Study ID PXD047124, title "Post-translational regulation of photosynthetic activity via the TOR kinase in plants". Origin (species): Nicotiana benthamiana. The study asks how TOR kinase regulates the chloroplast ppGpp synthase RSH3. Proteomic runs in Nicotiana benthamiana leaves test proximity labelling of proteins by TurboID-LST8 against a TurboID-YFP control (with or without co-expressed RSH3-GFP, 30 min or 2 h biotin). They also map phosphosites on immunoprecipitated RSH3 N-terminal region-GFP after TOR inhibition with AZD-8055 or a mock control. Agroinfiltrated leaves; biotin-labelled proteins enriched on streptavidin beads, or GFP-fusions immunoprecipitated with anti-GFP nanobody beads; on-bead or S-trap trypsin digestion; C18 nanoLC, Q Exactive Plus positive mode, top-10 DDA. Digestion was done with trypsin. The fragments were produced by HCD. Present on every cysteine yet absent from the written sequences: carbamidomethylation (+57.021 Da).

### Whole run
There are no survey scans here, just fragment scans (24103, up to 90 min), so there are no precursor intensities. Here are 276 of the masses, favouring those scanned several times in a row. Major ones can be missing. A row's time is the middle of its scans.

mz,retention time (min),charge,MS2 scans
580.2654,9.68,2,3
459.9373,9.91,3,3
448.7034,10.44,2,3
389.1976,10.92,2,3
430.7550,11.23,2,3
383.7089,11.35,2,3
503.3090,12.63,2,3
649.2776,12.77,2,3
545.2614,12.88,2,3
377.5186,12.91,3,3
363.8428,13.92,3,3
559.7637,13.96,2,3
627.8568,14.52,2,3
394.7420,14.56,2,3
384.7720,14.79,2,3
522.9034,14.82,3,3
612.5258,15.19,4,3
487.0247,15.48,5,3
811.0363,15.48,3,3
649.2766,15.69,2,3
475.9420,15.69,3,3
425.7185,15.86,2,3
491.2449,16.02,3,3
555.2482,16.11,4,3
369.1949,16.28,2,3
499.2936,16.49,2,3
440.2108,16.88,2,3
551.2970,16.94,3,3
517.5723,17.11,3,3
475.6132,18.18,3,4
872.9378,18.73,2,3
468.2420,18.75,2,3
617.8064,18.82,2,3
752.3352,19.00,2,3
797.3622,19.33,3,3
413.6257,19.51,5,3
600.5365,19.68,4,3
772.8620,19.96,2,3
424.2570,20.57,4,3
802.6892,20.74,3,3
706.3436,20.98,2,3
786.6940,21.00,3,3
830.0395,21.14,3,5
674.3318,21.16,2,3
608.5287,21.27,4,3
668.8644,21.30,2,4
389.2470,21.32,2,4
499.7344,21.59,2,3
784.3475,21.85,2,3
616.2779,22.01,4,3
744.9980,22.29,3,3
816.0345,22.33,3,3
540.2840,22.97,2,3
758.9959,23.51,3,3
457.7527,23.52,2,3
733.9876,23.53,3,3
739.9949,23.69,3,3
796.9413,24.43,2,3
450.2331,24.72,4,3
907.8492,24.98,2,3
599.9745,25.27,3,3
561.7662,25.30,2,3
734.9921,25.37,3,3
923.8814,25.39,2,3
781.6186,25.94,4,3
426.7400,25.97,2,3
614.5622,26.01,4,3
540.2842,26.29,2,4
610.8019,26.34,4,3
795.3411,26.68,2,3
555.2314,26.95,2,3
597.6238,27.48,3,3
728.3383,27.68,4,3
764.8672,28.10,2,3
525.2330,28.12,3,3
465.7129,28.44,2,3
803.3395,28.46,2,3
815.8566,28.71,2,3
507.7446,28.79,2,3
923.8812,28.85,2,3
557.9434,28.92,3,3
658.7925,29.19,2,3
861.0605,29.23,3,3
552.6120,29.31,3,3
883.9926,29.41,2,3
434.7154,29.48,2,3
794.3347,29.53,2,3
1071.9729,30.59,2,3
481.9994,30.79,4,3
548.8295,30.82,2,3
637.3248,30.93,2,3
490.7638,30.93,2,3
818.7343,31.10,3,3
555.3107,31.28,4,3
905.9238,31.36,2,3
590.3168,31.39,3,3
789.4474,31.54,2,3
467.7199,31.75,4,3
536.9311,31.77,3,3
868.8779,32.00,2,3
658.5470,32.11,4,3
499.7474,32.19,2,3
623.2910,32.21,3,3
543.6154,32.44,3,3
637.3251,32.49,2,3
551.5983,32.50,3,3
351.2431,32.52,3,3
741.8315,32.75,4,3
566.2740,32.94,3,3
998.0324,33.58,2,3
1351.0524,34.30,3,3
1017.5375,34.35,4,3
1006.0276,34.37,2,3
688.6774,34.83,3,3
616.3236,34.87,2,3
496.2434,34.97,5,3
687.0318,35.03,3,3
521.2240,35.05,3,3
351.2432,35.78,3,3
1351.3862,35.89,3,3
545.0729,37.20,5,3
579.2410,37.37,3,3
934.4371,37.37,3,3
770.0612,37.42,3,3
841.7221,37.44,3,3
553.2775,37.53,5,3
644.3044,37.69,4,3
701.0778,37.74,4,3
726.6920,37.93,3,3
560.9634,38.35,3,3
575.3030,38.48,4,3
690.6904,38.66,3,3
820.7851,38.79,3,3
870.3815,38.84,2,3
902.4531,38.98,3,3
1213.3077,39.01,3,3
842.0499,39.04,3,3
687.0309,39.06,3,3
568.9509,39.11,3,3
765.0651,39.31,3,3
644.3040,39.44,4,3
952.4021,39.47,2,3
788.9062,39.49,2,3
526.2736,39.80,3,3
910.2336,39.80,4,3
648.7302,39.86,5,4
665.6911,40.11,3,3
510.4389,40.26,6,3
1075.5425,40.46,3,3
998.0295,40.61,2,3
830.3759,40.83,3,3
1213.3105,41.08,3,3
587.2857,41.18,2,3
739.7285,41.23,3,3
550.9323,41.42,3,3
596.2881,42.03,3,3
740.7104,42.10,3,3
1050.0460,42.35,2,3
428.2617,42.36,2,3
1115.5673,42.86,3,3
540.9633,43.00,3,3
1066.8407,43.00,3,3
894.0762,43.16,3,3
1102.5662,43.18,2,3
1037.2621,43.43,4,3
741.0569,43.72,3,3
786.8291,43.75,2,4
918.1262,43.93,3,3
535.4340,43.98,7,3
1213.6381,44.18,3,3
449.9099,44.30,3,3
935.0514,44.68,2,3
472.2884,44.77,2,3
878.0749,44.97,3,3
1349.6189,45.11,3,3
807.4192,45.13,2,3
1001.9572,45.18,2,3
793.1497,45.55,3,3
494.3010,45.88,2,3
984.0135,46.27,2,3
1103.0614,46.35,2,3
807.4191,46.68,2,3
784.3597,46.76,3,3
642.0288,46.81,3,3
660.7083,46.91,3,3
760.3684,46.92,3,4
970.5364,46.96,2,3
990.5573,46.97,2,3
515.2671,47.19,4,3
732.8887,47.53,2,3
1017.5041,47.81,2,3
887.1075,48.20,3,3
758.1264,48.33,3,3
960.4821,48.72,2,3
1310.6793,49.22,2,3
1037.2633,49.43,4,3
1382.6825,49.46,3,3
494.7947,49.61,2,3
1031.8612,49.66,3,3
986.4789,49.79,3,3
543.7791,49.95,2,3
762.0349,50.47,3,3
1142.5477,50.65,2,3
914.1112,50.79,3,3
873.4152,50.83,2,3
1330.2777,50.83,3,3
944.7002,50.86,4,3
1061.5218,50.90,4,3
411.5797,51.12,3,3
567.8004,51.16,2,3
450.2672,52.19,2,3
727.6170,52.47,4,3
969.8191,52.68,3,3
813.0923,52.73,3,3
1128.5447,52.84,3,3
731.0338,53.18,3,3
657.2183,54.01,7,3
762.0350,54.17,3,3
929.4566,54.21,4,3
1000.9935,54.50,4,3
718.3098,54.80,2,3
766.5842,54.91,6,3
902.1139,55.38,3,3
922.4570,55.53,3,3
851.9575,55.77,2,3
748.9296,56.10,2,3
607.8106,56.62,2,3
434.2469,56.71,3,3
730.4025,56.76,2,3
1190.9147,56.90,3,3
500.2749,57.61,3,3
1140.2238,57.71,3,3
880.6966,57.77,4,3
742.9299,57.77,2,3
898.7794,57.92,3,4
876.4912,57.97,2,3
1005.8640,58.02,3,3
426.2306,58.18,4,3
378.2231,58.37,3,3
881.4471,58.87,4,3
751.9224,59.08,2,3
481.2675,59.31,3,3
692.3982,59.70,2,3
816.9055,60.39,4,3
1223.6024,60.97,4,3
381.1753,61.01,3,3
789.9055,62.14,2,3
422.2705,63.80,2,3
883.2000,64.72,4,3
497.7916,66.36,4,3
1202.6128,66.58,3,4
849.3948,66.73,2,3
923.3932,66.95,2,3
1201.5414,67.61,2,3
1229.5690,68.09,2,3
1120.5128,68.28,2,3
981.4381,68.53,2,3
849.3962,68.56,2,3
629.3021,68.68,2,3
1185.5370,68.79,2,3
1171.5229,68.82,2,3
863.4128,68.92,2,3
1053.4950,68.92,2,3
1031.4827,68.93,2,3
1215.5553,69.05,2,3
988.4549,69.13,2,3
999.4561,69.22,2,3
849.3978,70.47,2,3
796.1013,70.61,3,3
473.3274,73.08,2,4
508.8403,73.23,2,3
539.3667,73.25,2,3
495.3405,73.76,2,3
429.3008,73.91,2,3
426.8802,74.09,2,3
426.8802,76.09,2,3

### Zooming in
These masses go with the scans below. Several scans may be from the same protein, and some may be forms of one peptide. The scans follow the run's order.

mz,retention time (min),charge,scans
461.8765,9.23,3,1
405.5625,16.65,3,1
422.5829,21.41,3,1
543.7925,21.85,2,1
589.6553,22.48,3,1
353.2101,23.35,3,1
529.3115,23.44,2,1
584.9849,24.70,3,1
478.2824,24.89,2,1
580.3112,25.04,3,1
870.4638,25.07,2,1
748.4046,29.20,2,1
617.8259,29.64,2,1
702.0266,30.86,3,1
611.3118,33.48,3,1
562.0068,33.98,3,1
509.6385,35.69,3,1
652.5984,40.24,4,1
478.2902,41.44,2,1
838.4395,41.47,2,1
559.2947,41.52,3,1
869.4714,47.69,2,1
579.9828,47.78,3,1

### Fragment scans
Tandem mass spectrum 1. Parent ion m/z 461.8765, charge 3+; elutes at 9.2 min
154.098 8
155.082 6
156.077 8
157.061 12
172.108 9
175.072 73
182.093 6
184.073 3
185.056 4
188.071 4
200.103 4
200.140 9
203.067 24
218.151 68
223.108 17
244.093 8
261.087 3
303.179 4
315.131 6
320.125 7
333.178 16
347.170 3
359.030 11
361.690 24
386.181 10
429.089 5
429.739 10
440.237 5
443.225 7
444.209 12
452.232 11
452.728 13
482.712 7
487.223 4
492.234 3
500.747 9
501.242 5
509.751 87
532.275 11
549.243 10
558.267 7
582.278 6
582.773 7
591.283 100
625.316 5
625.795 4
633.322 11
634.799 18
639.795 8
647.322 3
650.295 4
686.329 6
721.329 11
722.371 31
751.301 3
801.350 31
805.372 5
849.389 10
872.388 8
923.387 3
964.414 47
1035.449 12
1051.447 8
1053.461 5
Top candidate: DSYGRGDTAQDAK
Est. probability: 99%
Fragment ions:
* 172.108 = int(AQ-CO)
* 175.072 = a2+
* 185.056 = b2-H2O+
* 200.103 = int(AQ)
* 200.140 = y2-H2O+
* 203.067 = b2+
* 218.151 = y2+
* 244.093 = int(QD)
* 315.131 = int(AQD)
* 333.178 = y3+
* 386.181 = int(GRGD)
* 443.225 = y4-H2O+
* 444.209 = y4-NH3+
* 500.747 = y10-H2O++
* 501.242 = y10-NH3++
* 509.751 = y10++
* 532.275 = y5+
* 582.278 = y11-H2O++
* 582.773 = y11-NH3++
* 591.283 = y11++
* 625.795 = y12-H2O++
* 633.322 = y6+
* 634.799 = y12++
* 751.301 = b7+
* 805.372 = y8+
* 923.387 = b9+
* 1051.447 = b10+

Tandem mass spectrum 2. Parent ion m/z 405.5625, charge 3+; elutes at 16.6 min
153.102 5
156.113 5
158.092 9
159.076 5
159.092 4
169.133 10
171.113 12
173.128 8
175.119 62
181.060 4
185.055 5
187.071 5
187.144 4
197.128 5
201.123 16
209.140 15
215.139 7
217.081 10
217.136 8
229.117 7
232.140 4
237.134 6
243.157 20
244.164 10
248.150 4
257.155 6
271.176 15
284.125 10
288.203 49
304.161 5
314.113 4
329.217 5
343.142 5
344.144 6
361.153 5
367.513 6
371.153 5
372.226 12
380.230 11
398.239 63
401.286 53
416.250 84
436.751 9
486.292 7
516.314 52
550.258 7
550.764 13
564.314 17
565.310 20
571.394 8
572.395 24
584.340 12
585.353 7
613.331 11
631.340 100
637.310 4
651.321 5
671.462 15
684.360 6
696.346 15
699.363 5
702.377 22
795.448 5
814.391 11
Top candidate: KTVSPADDILR
Est. probability: 99%
Fragment ions:
* 158.092 = y1-NH3+
* 159.076 = int(AD-CO)
* 173.128 = int(TV-CO)
* 175.119 = y1+
* 187.071 = int(AD)
* 201.123 = int(TV)
* 229.117 = int(DI)
* 248.150 = b5-H2O++
* 257.155 = b5++
* 271.176 = y2-NH3+
* 284.125 = int(PAD)
* 288.203 = y2+
* 329.217 = b3+
* 344.144 = int(DDI)
* 371.153 = int(SPAD)
* 398.239 = b4-H2O+
* 401.286 = y3+
* 416.250 = b4+
* 516.314 = y4+
* 584.340 = b6+
* 613.331 = y5-H2O+
* 631.340 = y5+
* 684.360 = y6-H2O+
* 699.363 = b7+
* 702.377 = y6+
* 814.391 = b8+

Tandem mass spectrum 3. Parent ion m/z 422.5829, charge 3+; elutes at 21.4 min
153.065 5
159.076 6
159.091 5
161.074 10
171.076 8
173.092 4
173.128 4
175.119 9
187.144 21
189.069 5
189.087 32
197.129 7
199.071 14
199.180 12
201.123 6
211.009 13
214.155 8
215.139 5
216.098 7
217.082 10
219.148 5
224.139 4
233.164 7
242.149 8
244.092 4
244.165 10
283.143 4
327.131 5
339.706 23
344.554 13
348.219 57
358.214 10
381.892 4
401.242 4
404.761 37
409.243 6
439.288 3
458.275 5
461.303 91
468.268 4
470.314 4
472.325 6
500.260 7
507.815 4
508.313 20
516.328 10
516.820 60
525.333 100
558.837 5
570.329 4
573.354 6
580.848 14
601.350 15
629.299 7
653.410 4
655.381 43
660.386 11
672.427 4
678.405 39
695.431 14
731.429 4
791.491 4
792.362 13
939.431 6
Top candidate: DTQLIPIRRPG
Est. probability: 99%
Fragment ions:
* 173.092 = y2+
* 189.087 = a2+
* 199.071 = b2-H2O+
* 214.155 = int(QL-CO)
* 217.082 = b2+
* 242.149 = int(QL)
* 327.131 = b3-H2O+
* 339.706 = y6-NH3++
* 348.219 = y6++
* 404.761 = y7++
* 461.303 = y8++
* 468.268 = y4-NH3+
* 516.820 = y9-NH3++
* 525.333 = y9++
* 678.405 = y6-NH3+
* 695.431 = y6+
* 791.491 = y7-NH3+

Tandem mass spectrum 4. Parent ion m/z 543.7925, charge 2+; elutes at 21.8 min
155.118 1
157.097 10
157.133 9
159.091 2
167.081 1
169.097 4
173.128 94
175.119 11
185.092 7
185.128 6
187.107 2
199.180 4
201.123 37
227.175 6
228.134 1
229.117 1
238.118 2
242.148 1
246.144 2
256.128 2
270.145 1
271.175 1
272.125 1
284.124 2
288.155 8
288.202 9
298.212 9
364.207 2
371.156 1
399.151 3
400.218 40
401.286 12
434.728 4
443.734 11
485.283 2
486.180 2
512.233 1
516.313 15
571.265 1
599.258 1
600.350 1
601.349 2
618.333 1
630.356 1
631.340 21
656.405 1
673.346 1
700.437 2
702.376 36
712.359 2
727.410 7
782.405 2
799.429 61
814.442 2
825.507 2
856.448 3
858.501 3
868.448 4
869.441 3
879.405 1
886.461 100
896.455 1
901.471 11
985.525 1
Compared with scan 2, this peptide measures about 128.10 Da lighter. Recurring here: that scan's y1+, y2+, y3+, y4+, y5+ and y6+. Moved by the same mass: that scan's b3+ to 201.123 (b2+ here), b4+ to 288.155 (b3+ here), b7+ to 571.265 (b6+ here).
Top candidate: TVSPADDILR
Est. probability: 99%
Fragment ions:
* 157.097 = int(SP-CO)
* 167.081 = int(SP-H2O)
* 169.097 = int(PA)
* 173.128 = a2+
* 175.119 = y1+
* 185.092 = int(SP)
* 187.107 = int(VS)
* 199.180 = int(IL-CO)
* 201.123 = b2+
* 227.175 = int(IL)
* 229.117 = int(DI)
* 238.118 = int(SPA-H2O)
* 256.128 = int(SPA)
* 270.145 = b3-H2O+
* 271.175 = y2-NH3+
* 284.124 = int(PAD)
* 288.155 = b3+
* 288.202 = y2+
* 371.156 = int(SPAD)
* 399.151 = int(PADD)
* 400.218 = y7++
* 401.286 = y3+
* 434.728 = y8-H2O++
* 443.734 = y8++
* 512.233 = int(PADDI)
* 516.313 = y4+
* 571.265 = b6+
* 631.340 = y5+
* 702.376 = y6+
* 782.405 = y7-NH3+
* 799.429 = y7+
* 868.448 = y8-H2O+
* 869.441 = y8-NH3+
* 886.461 = y8+
* 985.525 = y9+

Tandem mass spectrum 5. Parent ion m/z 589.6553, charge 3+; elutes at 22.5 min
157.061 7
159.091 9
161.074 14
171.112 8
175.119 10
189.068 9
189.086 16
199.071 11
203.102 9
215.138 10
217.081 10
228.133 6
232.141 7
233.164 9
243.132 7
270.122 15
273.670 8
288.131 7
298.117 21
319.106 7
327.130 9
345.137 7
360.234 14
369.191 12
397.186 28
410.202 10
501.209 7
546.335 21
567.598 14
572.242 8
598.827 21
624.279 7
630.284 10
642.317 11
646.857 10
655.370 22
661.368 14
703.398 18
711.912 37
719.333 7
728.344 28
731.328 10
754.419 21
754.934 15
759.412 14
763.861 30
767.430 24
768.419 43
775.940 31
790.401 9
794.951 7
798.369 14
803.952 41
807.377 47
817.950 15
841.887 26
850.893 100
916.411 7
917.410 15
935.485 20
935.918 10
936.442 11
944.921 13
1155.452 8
Compared with scan 3, the neutral mass is about 501.22 Da heavier. Shared peaks include scan 3's b2+. Shifted by that mass, divided by the ion's charge: scan 3's y6++ to 598.827 (y11++ here), y7++ to 655.370 (y12++ here), y8++ to 711.912 (y13++ here), y9++ to 775.940 (y14++ here).
Top candidate: DTQLIPIRRPGSNSVN
Est. probability: 90%
Fragment ions:
* 189.086 = a2+
* 199.071 = b2-H2O+
* 217.081 = b2+
* 327.130 = b3-H2O+
* 345.137 = b3+
* 598.827 = y11++
* 646.857 = y12-NH3++
* 655.370 = y12++
* 703.398 = y13-NH3++
* 711.912 = y13++
* 759.412 = b14-H2O++
* 767.430 = y14-NH3++
* 768.419 = b14++
* 775.940 = y14++
* 817.950 = b15++

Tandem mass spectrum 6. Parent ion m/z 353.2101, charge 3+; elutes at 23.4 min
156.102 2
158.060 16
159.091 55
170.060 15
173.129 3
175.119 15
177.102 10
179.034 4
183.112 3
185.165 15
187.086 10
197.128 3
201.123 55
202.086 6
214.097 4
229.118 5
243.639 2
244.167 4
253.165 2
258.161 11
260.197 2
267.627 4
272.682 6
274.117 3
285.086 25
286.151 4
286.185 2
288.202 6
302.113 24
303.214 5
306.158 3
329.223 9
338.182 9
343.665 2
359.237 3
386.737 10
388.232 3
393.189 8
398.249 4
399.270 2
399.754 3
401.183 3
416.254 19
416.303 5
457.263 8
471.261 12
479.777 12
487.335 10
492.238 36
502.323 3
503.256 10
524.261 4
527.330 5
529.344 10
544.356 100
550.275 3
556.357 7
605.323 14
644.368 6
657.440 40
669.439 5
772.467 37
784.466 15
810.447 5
Top candidate: VWDIGALRK
Est. probability: 99%
Fragment ions:
* 159.091 = immonium W
* 201.123 = int(DI-CO)
* 229.118 = int(DI)
* 258.161 = a2+
* 272.682 = y5++
* 274.117 = int(WD-CO)
* 286.151 = b2+
* 286.185 = y2-NH3+
* 302.113 = int(WD)
* 303.214 = y2+
* 329.223 = y6++
* 386.737 = y7++
* 398.249 = int(GALR)
* 399.270 = y3-NH3+
* 401.183 = b3+
* 471.261 = y8-NH3++
* 479.777 = y8++
* 487.335 = y4+
* 527.330 = y5-NH3+
* 544.356 = y5+
* 657.440 = y6+
* 772.467 = y7+

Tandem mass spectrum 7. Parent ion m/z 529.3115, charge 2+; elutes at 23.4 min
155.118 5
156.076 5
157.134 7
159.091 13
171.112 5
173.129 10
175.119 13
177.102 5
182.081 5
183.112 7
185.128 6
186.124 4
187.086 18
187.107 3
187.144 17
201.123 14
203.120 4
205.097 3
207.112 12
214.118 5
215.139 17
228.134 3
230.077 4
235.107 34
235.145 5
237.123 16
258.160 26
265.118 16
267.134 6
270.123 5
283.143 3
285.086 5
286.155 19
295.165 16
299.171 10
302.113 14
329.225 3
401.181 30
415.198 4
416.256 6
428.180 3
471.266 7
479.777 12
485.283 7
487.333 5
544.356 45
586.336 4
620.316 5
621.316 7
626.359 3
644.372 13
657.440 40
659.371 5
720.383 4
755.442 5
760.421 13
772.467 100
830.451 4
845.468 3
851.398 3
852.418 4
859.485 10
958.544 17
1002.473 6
The same neutral mass as scan 6, at another charge and at about the same time. Shared peaks include scan 6's b2+, b3+, y4+, y5+, y6+, y6++, y7+ and y8++.
Top candidate: VWDIGALRK
Est. probability: 98%
Fragment ions:
* 157.134 = int(AL-CO)
* 159.091 = immonium W
* 171.112 = int(IG)
* 185.128 = int(AL)
* 258.160 = a2+
* 286.155 = b2+
* 302.113 = int(WD)
* 329.225 = y6++
* 401.181 = b3+
* 415.198 = int(WDI)
* 471.266 = y8-NH3++
* 479.777 = y8++
* 487.333 = y4+
* 544.356 = y5+
* 657.440 = y6+
* 755.442 = y7-NH3+
* 772.467 = y7+
* 958.544 = y8+

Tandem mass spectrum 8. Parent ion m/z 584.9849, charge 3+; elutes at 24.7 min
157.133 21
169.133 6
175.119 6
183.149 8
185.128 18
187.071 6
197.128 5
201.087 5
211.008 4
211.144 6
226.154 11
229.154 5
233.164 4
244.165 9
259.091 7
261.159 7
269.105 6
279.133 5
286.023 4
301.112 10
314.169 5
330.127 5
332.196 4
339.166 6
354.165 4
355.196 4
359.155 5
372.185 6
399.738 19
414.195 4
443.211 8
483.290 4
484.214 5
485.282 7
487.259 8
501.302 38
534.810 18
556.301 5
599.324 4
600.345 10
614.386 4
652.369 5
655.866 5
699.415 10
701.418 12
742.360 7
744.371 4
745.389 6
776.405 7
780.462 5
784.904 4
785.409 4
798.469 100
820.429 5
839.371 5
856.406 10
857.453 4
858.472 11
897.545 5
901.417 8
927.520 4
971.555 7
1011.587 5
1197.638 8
Top candidate: LAEELGENVPSLPKEK
Est. probability: 99%
Fragment ions:
* 157.133 = a2+
* 169.133 = int(VP-CO)
* 183.149 = int(LP-CO)
* 185.128 = b2+
* 187.071 = int(GE)
* 197.128 = int(VP)
* 201.087 = int(AE)
* 211.144 = int(LP)
* 226.154 = int(PK)
* 259.091 = int(EE)
* 301.112 = int(GEN)
* 314.169 = b3+
* 330.127 = int(AEE)
* 355.196 = int(PKE)
* 399.738 = y7++
* 414.195 = int(LGEN)
* 443.211 = b4+
* 483.290 = y4-H2O+
* 501.302 = y4+
* 556.301 = b5+
* 599.324 = y11++
* 614.386 = y5+
* 652.369 = int(PSLPKE)
* 655.866 = y12++
* 701.418 = y6+
* 742.360 = b7+
* 776.405 = y14-NH3++
* 780.462 = y7-H2O+
* 784.904 = y14++
* 785.409 = y14++ isotope
* 798.469 = y7+
* 820.429 = y15++
* 839.371 = b8-NH3+
* 856.406 = b8+
* 897.545 = y8+
* 1011.587 = y9+
* 1197.638 = y11+

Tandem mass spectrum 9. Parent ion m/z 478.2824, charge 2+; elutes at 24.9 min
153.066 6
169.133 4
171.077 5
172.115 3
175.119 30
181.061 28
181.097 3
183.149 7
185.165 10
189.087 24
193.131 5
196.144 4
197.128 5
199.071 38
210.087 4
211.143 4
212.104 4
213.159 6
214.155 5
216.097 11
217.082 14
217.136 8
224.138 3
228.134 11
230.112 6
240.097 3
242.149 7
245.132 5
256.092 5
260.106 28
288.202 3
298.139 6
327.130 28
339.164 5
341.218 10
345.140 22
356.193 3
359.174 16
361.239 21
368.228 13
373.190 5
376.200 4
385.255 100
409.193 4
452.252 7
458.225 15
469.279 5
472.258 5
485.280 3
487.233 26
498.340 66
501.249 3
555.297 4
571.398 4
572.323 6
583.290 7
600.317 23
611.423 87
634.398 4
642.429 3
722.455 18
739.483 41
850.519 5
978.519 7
Top candidate: DTQLIPIR
Est. probability: 99%
Fragment ions:
* 175.119 = y1+
* 183.149 = int(IP-CO)
* 189.087 = a2+
* 199.071 = b2-H2O+
* 211.143 = int(IP)
* 212.104 = int(TQ-H2O)
* 214.155 = int(QL-CO)
* 217.082 = b2+
* 230.112 = int(TQ)
* 242.149 = int(QL)
* 288.202 = y2+
* 327.130 = b3-H2O+
* 345.140 = b3+
* 368.228 = y3-NH3+
* 385.255 = y3+
* 458.225 = b4+
* 469.279 = precursor-H2O++
* 498.340 = y4+
* 611.423 = y5+
* 722.455 = y6-NH3+
* 739.483 = y6+

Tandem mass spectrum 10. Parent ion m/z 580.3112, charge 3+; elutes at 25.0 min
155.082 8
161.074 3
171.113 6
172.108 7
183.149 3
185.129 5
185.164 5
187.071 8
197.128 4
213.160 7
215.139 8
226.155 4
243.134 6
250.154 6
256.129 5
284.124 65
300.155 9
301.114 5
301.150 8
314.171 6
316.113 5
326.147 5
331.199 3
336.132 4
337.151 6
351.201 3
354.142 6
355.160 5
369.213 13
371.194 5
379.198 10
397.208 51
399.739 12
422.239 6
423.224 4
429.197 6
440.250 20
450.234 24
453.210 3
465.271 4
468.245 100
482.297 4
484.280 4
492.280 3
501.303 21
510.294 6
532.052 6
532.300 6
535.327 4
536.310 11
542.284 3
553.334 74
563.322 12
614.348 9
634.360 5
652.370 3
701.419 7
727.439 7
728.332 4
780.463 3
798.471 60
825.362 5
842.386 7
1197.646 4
Top candidate: LAEELGDNVPSLPKEK
Est. probability: 90%
Fragment ions:
* 185.129 = b2+
* 314.171 = b3+
* 399.739 = y7++
* 484.280 = y4-NH3+
* 501.303 = y4+
* 701.419 = y6+
* 780.463 = y7-H2O+
* 798.471 = y7+
* 825.362 = b8-NH3+
* 842.386 = b8+

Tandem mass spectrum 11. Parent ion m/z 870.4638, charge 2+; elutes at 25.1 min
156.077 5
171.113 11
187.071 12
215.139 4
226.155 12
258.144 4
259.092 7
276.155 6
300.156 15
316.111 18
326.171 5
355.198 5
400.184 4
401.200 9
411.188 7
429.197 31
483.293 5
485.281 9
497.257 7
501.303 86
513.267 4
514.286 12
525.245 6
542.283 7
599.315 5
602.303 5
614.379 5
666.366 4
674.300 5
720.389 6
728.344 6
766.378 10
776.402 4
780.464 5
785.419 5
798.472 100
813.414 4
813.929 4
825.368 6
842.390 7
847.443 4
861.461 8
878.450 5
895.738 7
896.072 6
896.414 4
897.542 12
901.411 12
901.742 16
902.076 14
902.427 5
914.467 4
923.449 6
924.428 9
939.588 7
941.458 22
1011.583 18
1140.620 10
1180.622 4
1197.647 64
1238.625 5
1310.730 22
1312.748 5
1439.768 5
Top candidate: LAEELGDNVPSLPKEK selected as M+1
Est. probability: 90%
Fragment ions:
* 171.113 = int(LG)
* 226.155 = int(PK)
* 258.144 = y2-H2O+
* 259.092 = int(EE)
* 276.155 = y2+
* 300.156 = int(ELG)
* 355.198 = int(PKE)
* 400.184 = int(LGDN)
* 429.197 = int(EELG)
* 483.293 = y4-H2O+
* 501.303 = y4+
* 728.344 = b7+
* 780.464 = y7-H2O+
* 798.472 = y7+
* 825.368 = b8-NH3+
* 842.390 = b8+
* 897.542 = y8+
* 923.449 = b9-H2O+
* 924.428 = b9-NH3+
* 941.458 = b9+
* 1011.583 = y9+
* 1238.625 = b12+

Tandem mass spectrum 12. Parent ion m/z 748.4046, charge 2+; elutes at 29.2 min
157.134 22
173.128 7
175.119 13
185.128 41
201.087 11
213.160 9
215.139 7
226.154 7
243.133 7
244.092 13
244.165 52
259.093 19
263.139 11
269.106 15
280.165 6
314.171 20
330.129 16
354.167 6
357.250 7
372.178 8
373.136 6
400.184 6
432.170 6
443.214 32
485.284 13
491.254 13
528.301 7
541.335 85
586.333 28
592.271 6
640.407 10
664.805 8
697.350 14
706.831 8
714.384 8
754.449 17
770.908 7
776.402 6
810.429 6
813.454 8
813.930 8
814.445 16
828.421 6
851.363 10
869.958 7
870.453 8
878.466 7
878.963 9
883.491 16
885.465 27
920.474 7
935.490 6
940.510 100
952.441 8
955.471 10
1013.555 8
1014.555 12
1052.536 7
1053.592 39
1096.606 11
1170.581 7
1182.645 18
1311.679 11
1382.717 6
Against scan 8, this peptide measures about 257.14 Da lighter. Shared peaks include scan 8's b2+, b3+ and b4+. Shifted by that mass: that scan's y4+ to 244.165 (y2+ here), y5+ to 357.250 (y3+ here), y7+ to 541.335 (y5+ here), y8+ to 640.407 (y6+ here), y9+ to 754.449 (y7+ here).
Top candidate: LAEELGENVPSLPK
Est. probability: 99%
Fragment ions:
* 157.134 = a2+
* 185.128 = b2+
* 201.087 = int(AE)
* 215.139 = int(EL-CO)
* 226.154 = y2-H2O+
* 243.133 = int(EL)
* 244.092 = int(EN)
* 244.165 = y2+
* 259.093 = int(EE)
* 314.171 = b3+
* 330.129 = int(AEE)
* 354.167 = int(EEL-H2O)
* 357.250 = y3+
* 372.178 = int(EEL)
* 400.184 = int(GENV)
* 443.214 = b4+
* 541.335 = y5+
* 640.407 = y6+
* 754.449 = y7+
* 883.491 = y8+
* 940.510 = y9+
* 955.471 = b9+
* 1053.592 = y10+
* 1182.645 = y11+
* 1311.679 = y12+
* 1382.717 = y13+

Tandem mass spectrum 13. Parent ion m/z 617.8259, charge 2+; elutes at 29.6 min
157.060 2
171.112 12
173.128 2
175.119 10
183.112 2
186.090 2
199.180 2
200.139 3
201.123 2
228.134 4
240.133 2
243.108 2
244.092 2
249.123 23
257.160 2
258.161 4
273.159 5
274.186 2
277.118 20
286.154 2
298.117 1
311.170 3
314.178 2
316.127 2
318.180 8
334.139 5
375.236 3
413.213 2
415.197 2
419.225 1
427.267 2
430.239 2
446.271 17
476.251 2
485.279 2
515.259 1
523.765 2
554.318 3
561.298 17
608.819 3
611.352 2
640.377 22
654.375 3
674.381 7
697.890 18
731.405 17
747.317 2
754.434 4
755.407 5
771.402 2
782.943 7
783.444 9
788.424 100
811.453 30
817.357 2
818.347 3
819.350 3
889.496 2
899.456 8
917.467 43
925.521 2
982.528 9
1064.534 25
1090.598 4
Top candidate: GIFEGGLDATVR
Est. probability: 99%
Fragment ions:
* 171.112 = b2+
* 173.128 = int(TV-CO)
* 175.119 = y1+
* 183.112 = int(TV-H2O)
* 201.123 = int(TV)
* 228.134 = int(GGL)
* 244.092 = int(EGG)
* 249.123 = int(FE-CO)
* 257.160 = y2-NH3+
* 274.186 = y2+
* 277.118 = int(FE)
* 316.127 = int(FEG-H2O)
* 318.180 = b3+
* 334.139 = int(FEG)
* 375.236 = y3+
* 446.271 = y4+
* 523.765 = y10-H2O++
* 561.298 = y5+
* 608.819 = precursor-H2O++
* 674.381 = y6+
* 731.405 = y7+
* 771.402 = y8-NH3+
* 788.424 = y8+
* 899.456 = y9-H2O+
* 917.467 = y9+
* 1064.534 = y10+

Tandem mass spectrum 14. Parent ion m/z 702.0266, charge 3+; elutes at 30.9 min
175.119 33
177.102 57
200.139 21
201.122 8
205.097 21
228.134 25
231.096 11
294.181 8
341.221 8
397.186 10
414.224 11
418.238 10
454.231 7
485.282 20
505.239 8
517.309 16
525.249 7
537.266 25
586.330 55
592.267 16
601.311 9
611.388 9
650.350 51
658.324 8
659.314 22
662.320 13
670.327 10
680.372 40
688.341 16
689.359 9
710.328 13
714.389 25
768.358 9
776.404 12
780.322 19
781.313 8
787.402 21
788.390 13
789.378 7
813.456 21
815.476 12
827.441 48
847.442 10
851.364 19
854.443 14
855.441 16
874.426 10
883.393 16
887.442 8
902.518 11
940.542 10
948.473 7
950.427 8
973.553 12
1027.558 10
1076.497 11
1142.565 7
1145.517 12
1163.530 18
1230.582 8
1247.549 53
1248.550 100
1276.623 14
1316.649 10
Top candidate: ERPAFSVSSDSLFYVKDR selected as M+1
Est. probability: 99%
Fragment ions:
* 175.119 = y1+
* 414.224 = y6++
* 418.238 = y3+
* 517.309 = y4+
* 601.311 = b5+
* 670.327 = b6-H2O+
* 680.372 = y5+
* 688.341 = b6+
* 787.402 = b7+
* 827.441 = y6+
* 1027.558 = y8+
* 1076.497 = b10+
* 1145.517 = b11-H2O+
* 1163.530 = b11+
* 1276.623 = b12+
* 1316.649 = y11+

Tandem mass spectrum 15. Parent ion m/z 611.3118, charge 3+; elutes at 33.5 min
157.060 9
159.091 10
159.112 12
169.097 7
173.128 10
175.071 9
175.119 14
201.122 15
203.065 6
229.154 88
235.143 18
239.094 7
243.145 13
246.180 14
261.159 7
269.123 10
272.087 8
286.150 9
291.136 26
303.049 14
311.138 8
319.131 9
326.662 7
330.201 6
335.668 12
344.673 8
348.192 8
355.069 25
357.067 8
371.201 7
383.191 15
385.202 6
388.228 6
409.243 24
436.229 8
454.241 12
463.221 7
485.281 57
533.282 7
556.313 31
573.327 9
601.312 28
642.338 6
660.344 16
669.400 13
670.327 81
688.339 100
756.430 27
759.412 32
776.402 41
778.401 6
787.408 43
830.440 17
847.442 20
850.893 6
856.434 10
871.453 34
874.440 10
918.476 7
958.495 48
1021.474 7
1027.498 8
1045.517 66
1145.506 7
Top candidate: ERPAFSVSSDSLFYVK
Est. probability: 99%
Fragment ions:
* 157.060 = int(SS-H2O)
* 169.097 = int(PA)
* 173.128 = int(SL-CO)
* 175.071 = int(SS)
* 201.122 = int(SL)
* 203.065 = int(SD)
* 229.154 = y2-NH3+
* 246.180 = y2+
* 261.159 = int(LF)
* 269.123 = b2-NH3+
* 286.150 = b2+
* 311.138 = int(FY)
* 335.668 = b6-H2O++
* 344.673 = b6++
* 348.192 = int(SLF)
* 385.202 = b7-H2O++
* 409.243 = y3+
* 436.229 = y7++
* 454.241 = b4+
* 463.221 = int(DSLF)
* 556.313 = y4+
* 601.312 = b5+
* 660.344 = a6+
* 669.400 = y5+
* 670.327 = b6-H2O+
* 688.339 = b6+
* 756.430 = y6+
* 759.412 = a7+
* 787.408 = b7+
* 856.434 = b8-H2O+
* 871.453 = y7+
* 874.440 = b8+
* 958.495 = y8+
* 1027.498 = y9-H2O+
* 1045.517 = y9+
* 1145.506 = b11-H2O+

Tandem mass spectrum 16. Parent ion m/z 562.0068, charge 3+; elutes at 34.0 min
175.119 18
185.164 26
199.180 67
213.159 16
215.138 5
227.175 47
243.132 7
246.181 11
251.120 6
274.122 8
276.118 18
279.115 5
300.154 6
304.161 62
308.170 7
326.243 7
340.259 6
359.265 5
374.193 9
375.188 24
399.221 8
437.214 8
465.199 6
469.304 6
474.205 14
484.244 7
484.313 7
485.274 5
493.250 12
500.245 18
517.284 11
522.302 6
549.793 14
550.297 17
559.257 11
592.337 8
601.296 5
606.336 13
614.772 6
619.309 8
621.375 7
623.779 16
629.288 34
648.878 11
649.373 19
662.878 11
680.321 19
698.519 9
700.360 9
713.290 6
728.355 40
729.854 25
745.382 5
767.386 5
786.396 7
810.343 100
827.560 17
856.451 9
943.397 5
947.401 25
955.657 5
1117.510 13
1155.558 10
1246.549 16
Top candidate: REVDEVKELIIIVK selected as M+1
Est. probability: 99%
Fragment ions:
* 246.181 = y2+
* 326.243 = int(IIV)
* 340.259 = int(LII)
* 359.265 = y3+
* 469.304 = int(ELII)
* 484.244 = b8-H2O++
* 484.313 = int(KELI)
* 493.250 = b8++
* 500.245 = b4+
* 549.793 = b9++
* 550.297 = b9++ isotope
* 601.296 = a5+
* 606.336 = b10++
* 629.288 = b5+
* 662.878 = b11++
* 698.519 = y6+
* 700.360 = a6+
* 728.355 = b6+
* 827.560 = y7+
* 856.451 = b7+
* 955.657 = y8+

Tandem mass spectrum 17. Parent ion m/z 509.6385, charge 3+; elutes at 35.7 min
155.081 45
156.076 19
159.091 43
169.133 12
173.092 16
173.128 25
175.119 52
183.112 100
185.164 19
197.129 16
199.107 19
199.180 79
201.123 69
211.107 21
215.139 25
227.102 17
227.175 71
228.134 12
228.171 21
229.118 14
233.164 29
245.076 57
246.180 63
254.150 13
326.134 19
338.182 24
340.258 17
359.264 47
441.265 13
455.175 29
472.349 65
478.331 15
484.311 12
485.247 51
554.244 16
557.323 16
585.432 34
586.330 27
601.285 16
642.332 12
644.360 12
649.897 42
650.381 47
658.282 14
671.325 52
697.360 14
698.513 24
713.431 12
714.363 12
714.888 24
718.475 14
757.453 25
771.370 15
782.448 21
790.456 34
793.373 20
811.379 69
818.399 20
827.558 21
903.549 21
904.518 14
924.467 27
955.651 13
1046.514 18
Top candidate: EVDEVKELIIIVK
Est. probability: 99%
Fragment ions:
* 201.123 = a2+
* 211.107 = b2-H2O+
* 228.171 = y2-H2O+
* 229.118 = b2+
* 246.180 = y2+
* 326.134 = b3-H2O+
* 340.258 = int(LII)
* 359.264 = y3+
* 455.175 = b4-H2O+
* 472.349 = y4+
* 478.331 = y8++
* 484.311 = int(KELI)
* 554.244 = b5-H2O+
* 585.432 = y5+
* 649.897 = y11++
* 698.513 = y6+
* 811.379 = b7-H2O+
* 827.558 = y7+
* 924.467 = b8-H2O+
* 955.651 = y8+

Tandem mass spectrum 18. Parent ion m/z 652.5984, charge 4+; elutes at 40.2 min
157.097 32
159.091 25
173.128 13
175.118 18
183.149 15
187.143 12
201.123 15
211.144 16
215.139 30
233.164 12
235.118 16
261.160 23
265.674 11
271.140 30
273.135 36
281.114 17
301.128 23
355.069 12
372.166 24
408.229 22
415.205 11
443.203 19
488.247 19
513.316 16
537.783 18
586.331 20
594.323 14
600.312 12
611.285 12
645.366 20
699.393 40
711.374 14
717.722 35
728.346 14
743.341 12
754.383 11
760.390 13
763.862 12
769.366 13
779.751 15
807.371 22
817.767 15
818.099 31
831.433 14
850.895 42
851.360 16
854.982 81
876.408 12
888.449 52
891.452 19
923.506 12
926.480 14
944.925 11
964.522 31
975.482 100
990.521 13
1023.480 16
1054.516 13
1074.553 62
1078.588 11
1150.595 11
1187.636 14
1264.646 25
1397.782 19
Top candidate: GVNWASFHPTLPLIVSGADDRQVK
Est. probability: 99%
Fragment ions:
* 157.097 = b2+
* 159.091 = immonium W
* 183.149 = int(LP-CO)
* 187.143 = int(TL-CO)
* 211.144 = int(LP)
* 215.139 = int(TL)
* 235.118 = int(HP)
* 265.674 = y4++
* 271.140 = b3+
* 273.135 = int(NW-CO)
* 301.128 = int(NW)
* 372.166 = int(NWA)
* 443.203 = int(ASFH)
* 488.247 = y9++
* 513.316 = y4-NH3+
* 537.783 = y10++
* 594.323 = y11++
* 645.366 = y5+
* 699.393 = y13++
* 717.722 = y20+++
* 760.390 = y6+
* 779.751 = y21+++
* 817.767 = y22+++
* 818.099 = y22+++ isotope
* 831.433 = y7+
* 854.982 = y16++
* 888.449 = y8+
* 923.506 = y17++
* 975.482 = y9+
* 1074.553 = y10+
* 1187.636 = y11+
* 1397.782 = y13+

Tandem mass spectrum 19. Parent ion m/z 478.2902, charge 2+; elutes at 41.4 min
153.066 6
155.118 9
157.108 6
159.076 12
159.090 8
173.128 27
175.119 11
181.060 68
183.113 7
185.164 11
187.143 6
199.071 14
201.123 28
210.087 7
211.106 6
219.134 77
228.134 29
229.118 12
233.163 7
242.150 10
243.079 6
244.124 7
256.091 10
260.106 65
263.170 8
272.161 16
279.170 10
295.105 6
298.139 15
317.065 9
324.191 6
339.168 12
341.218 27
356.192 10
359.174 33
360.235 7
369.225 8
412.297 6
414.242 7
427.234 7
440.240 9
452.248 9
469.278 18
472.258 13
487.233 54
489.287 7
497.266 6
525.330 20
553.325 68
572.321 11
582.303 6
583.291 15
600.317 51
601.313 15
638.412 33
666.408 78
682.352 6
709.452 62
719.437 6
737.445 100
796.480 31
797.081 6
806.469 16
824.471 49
Top candidate: RPWILASL
Est. probability: 98%
Fragment ions:
* 159.090 = immonium W
* 201.123 = y2-H2O+
* 219.134 = y2+
* 272.161 = y3-H2O+
* 369.225 = b6++
* 440.240 = b3+
* 525.330 = a4+
* 553.325 = b4+
* 638.412 = a5+
* 666.408 = b5+
* 709.452 = a6+
* 719.437 = b6-H2O+
* 737.445 = b6+
* 796.480 = a7+
* 806.469 = b7-H2O+
* 824.471 = b7+

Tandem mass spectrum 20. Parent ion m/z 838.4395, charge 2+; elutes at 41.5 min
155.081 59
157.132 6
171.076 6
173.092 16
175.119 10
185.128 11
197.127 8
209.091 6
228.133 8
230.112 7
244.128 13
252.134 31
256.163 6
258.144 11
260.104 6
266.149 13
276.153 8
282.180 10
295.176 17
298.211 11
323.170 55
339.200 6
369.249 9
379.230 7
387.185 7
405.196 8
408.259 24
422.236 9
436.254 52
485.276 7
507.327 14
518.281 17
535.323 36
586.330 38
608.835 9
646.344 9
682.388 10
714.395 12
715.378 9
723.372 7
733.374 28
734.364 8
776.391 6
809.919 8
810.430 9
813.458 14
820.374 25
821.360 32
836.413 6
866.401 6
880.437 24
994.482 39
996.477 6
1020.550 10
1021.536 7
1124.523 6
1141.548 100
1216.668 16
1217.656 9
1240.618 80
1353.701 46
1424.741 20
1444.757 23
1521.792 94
Top candidate: GPPALVFNFSQLEEK
Est. probability: 99%
Fragment ions:
* 155.081 = b2+
* 157.132 = int(AL-CO)
* 185.128 = int(AL)
* 252.134 = b3+
* 258.144 = y2-H2O+
* 266.149 = int(PPA)
* 276.153 = y2+
* 282.180 = int(PAL)
* 295.176 = a4+
* 323.170 = b4+
* 379.230 = int(PPAL)
* 387.185 = y3-H2O+
* 405.196 = y3+
* 408.259 = a5+
* 436.254 = b5+
* 507.327 = a6+
* 518.281 = y4+
* 535.323 = b6+
* 646.344 = y5+
* 682.388 = b7+
* 733.374 = y6+
* 809.919 = y14++
* 880.437 = y7+
* 994.482 = y8+
* 1124.523 = y9-NH3+
* 1141.548 = y9+
* 1240.618 = y10+
* 1353.701 = y11+
* 1424.741 = y12+
* 1521.792 = y13+

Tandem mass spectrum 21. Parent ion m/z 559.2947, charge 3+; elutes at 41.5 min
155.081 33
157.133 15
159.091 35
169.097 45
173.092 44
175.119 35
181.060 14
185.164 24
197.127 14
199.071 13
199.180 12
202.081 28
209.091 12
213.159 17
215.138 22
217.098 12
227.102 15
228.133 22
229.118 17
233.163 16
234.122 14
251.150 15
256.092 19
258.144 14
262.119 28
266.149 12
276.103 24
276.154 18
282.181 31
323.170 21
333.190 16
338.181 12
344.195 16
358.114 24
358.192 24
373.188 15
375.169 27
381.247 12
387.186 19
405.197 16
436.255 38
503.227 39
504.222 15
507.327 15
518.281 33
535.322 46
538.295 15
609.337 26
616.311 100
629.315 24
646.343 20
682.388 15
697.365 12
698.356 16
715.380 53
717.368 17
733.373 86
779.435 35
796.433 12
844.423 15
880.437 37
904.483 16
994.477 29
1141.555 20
The same neutral mass as scan 20, in a different charge state and at about the same time. Recurring here: scan 20's y2+, y3+, y4+, y5+, y6+, y7+, y8+ and y9+.
Top candidate: GPPALVFNFSQLEEK
Est. probability: 99%
Fragment ions:
* 155.081 = b2+
* 234.122 = b3-H2O+
* 258.144 = y2-H2O+
* 266.149 = int(PPA)
* 276.154 = y2+
* 282.181 = int(PAL)
* 323.170 = b4+
* 381.247 = int(PALV)
* 387.186 = y3-H2O+
* 405.197 = y3+
* 436.255 = b5+
* 507.327 = a6+
* 518.281 = y4+
* 535.322 = b6+
* 629.315 = y5-NH3+
* 646.343 = y5+
* 682.388 = b7+
* 733.373 = y6+
* 796.433 = b8+
* 880.437 = y7+
* 994.477 = y8+
* 1141.555 = y9+

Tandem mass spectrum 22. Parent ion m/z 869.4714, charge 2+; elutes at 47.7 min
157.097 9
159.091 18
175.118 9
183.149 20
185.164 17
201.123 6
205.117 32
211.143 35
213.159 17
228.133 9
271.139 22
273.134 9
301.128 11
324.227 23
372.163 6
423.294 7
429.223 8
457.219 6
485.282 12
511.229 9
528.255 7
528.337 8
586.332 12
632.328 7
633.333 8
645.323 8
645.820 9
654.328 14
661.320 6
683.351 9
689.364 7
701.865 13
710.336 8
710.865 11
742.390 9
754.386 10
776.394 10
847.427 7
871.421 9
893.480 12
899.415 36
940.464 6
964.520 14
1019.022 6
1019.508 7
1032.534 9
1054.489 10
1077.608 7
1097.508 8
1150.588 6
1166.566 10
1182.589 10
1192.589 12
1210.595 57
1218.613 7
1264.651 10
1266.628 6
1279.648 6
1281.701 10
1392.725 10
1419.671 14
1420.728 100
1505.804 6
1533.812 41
Against scan 18, this peptide measures about 869.44 Da lighter. Shared peaks include that scan's b2+ and b3+. Shifted by that mass: scan 18's y10+ to 205.117 (y2+ here), y13+ to 528.337 (y5+ here).
Top candidate: GVNWASFHPTLPLIVS
Est. probability: 99%
Fragment ions:
* 157.097 = b2+
* 159.091 = immonium W
* 183.149 = int(LP-CO)
* 185.164 = int(IV-CO)
* 205.117 = y2+
* 211.143 = int(LP)
* 213.159 = int(IV)
* 271.139 = b3+
* 273.134 = int(NW-CO)
* 301.128 = int(NW)
* 324.227 = int(LPL)
* 372.163 = int(NWA)
* 423.294 = int(PLIV)
* 429.223 = a4+
* 457.219 = b4+
* 511.229 = b5-NH3+
* 528.255 = b5+
* 528.337 = y5+
* 645.323 = b12-H2O++
* 645.820 = b12-NH3++
* 654.328 = b12++
* 701.865 = b13-H2O++
* 710.865 = b13++
* 871.421 = a8+
* 899.415 = b8+
* 1097.508 = b10+
* 1192.589 = b11-H2O+
* 1210.595 = b11+
* 1281.701 = y12+
* 1420.728 = b13+
* 1533.812 = b14+

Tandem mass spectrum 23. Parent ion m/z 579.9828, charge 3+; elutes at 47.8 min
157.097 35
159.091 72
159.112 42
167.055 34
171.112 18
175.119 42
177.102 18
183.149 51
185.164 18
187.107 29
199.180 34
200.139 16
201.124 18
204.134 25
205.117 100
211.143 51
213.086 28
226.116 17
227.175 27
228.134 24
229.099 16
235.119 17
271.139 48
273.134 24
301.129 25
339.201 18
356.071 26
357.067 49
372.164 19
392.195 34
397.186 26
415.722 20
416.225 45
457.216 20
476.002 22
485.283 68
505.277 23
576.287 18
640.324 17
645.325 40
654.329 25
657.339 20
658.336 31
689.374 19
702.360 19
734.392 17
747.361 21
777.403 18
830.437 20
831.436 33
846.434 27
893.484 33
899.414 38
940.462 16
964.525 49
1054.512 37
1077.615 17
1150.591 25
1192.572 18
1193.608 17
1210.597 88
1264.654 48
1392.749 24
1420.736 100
Same neutral mass as scan 22, in a different charge state and at about the same time. The peaks in common include that scan's b2+, b3+, b4+, b8+, b11+, b12++, b13+ and y2+.
Top candidate: GVNWASFHPTLPLIVS
Est. probability: 99%
Fragment ions:
* 157.097 = b2+
* 159.091 = immonium W
* 187.107 = y2-H2O+
* 205.117 = y2+
* 271.139 = b3+
* 372.164 = int(NWA)
* 457.216 = b4+
* 645.325 = b12-H2O++
* 654.329 = b12++
* 702.360 = b13-NH3++
* 899.414 = b8+
* 1210.597 = b11+
* 1420.736 = b13+

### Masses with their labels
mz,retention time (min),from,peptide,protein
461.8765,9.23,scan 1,DSYGRGDTAQDAK,a variant or close relative of Coatomer subunit alpha-1-like (A0AC58RYI8)
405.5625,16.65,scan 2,KTVSPADDILR,Coatomer subunit alpha-1-like (A0AC58RYI8)
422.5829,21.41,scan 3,DTQLIPIRRPG,Coatomer subunit alpha-1-like (A0AC58RYI8)
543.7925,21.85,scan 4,TVSPADDILR,Coatomer subunit alpha-1-like (A0AC58RYI8)
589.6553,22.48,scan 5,DTQLIPIRRPGSNSVN,Coatomer subunit alpha-1-like (A0AC58RYI8)
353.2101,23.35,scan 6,VWDIGALRK,Coatomer subunit alpha-1-like (A0AC58RYI8)
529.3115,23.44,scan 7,VWDIGALRK,Coatomer subunit alpha-1-like (A0AC58RYI8)
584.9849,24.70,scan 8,LAEELGENVPSLPKEK,a variant or close relative of Coatomer subunit alpha-1-like (A0AC58RYI8)
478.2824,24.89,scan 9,DTQLIPIR,Coatomer subunit alpha-1-like (A0AC58RYI8)
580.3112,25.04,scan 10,LAEELGDNVPSLPKEK,a variant or close relative of Coatomer subunit alpha-1-like (A0AC58RYI8)
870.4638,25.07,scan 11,LAEELGDNVPSLPKEK selected as M+1,a variant or close relative of Coatomer subunit alpha-1-like (A0AC58RYI8)
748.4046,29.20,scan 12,LAEELGENVPSLPK,a variant or close relative of Coatomer subunit alpha-1-like (A0AC58RYI8)
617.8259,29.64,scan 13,GIFEGGLDATVR,a variant or close relative of Coatomer subunit alpha-1-like (A0AC58RYI8)
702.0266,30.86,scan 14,ERPAFSVSSDSLFYVKDR selected as M+1,Coatomer subunit alpha-1-like (A0AC58RYI8)
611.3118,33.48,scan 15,ERPAFSVSSDSLFYVK,Coatomer subunit alpha-1-like (A0AC58RYI8)
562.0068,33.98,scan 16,REVDEVKELIIIVK selected as M+1,a variant or close relative of Coatomer subunit alpha-1-like (A0AC58RYI8)
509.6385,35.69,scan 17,EVDEVKELIIIVK,a variant or close relative of Coatomer subunit alpha-1-like (A0AC58RYI8)
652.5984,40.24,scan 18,GVNWASFHPTLPLIVSGADDRQVK,Coatomer subunit alpha-1-like (A0AC58RYI8)
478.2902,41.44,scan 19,RPWILASL,Coatomer subunit alpha-1-like (A0AC58RYI8)
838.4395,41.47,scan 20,GPPALVFNFSQLEEK,a variant or close relative of Coatomer subunit alpha-1-like (A0AC58RYI8)
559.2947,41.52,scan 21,GPPALVFNFSQLEEK,a variant or close relative of Coatomer subunit alpha-1-like (A0AC58RYI8)
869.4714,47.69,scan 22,GVNWASFHPTLPLIVS,Coatomer subunit alpha-1-like (A0AC58RYI8)
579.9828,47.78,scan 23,GVNWASFHPTLPLIVS,Coatomer subunit alpha-1-like (A0AC58RYI8)

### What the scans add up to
- Scans 1, 2, 3, 4, 5, 6, 7, 8, 9, 10, 11, 12, 13, 14, 15, 16, 17, 18, 19, 20, 21, 22 and 23: 19 peptides of Coatomer subunit alpha-1-like (LOC107817576, A0AC58RYI8, Nicotiana tabacum) or of its close relatives.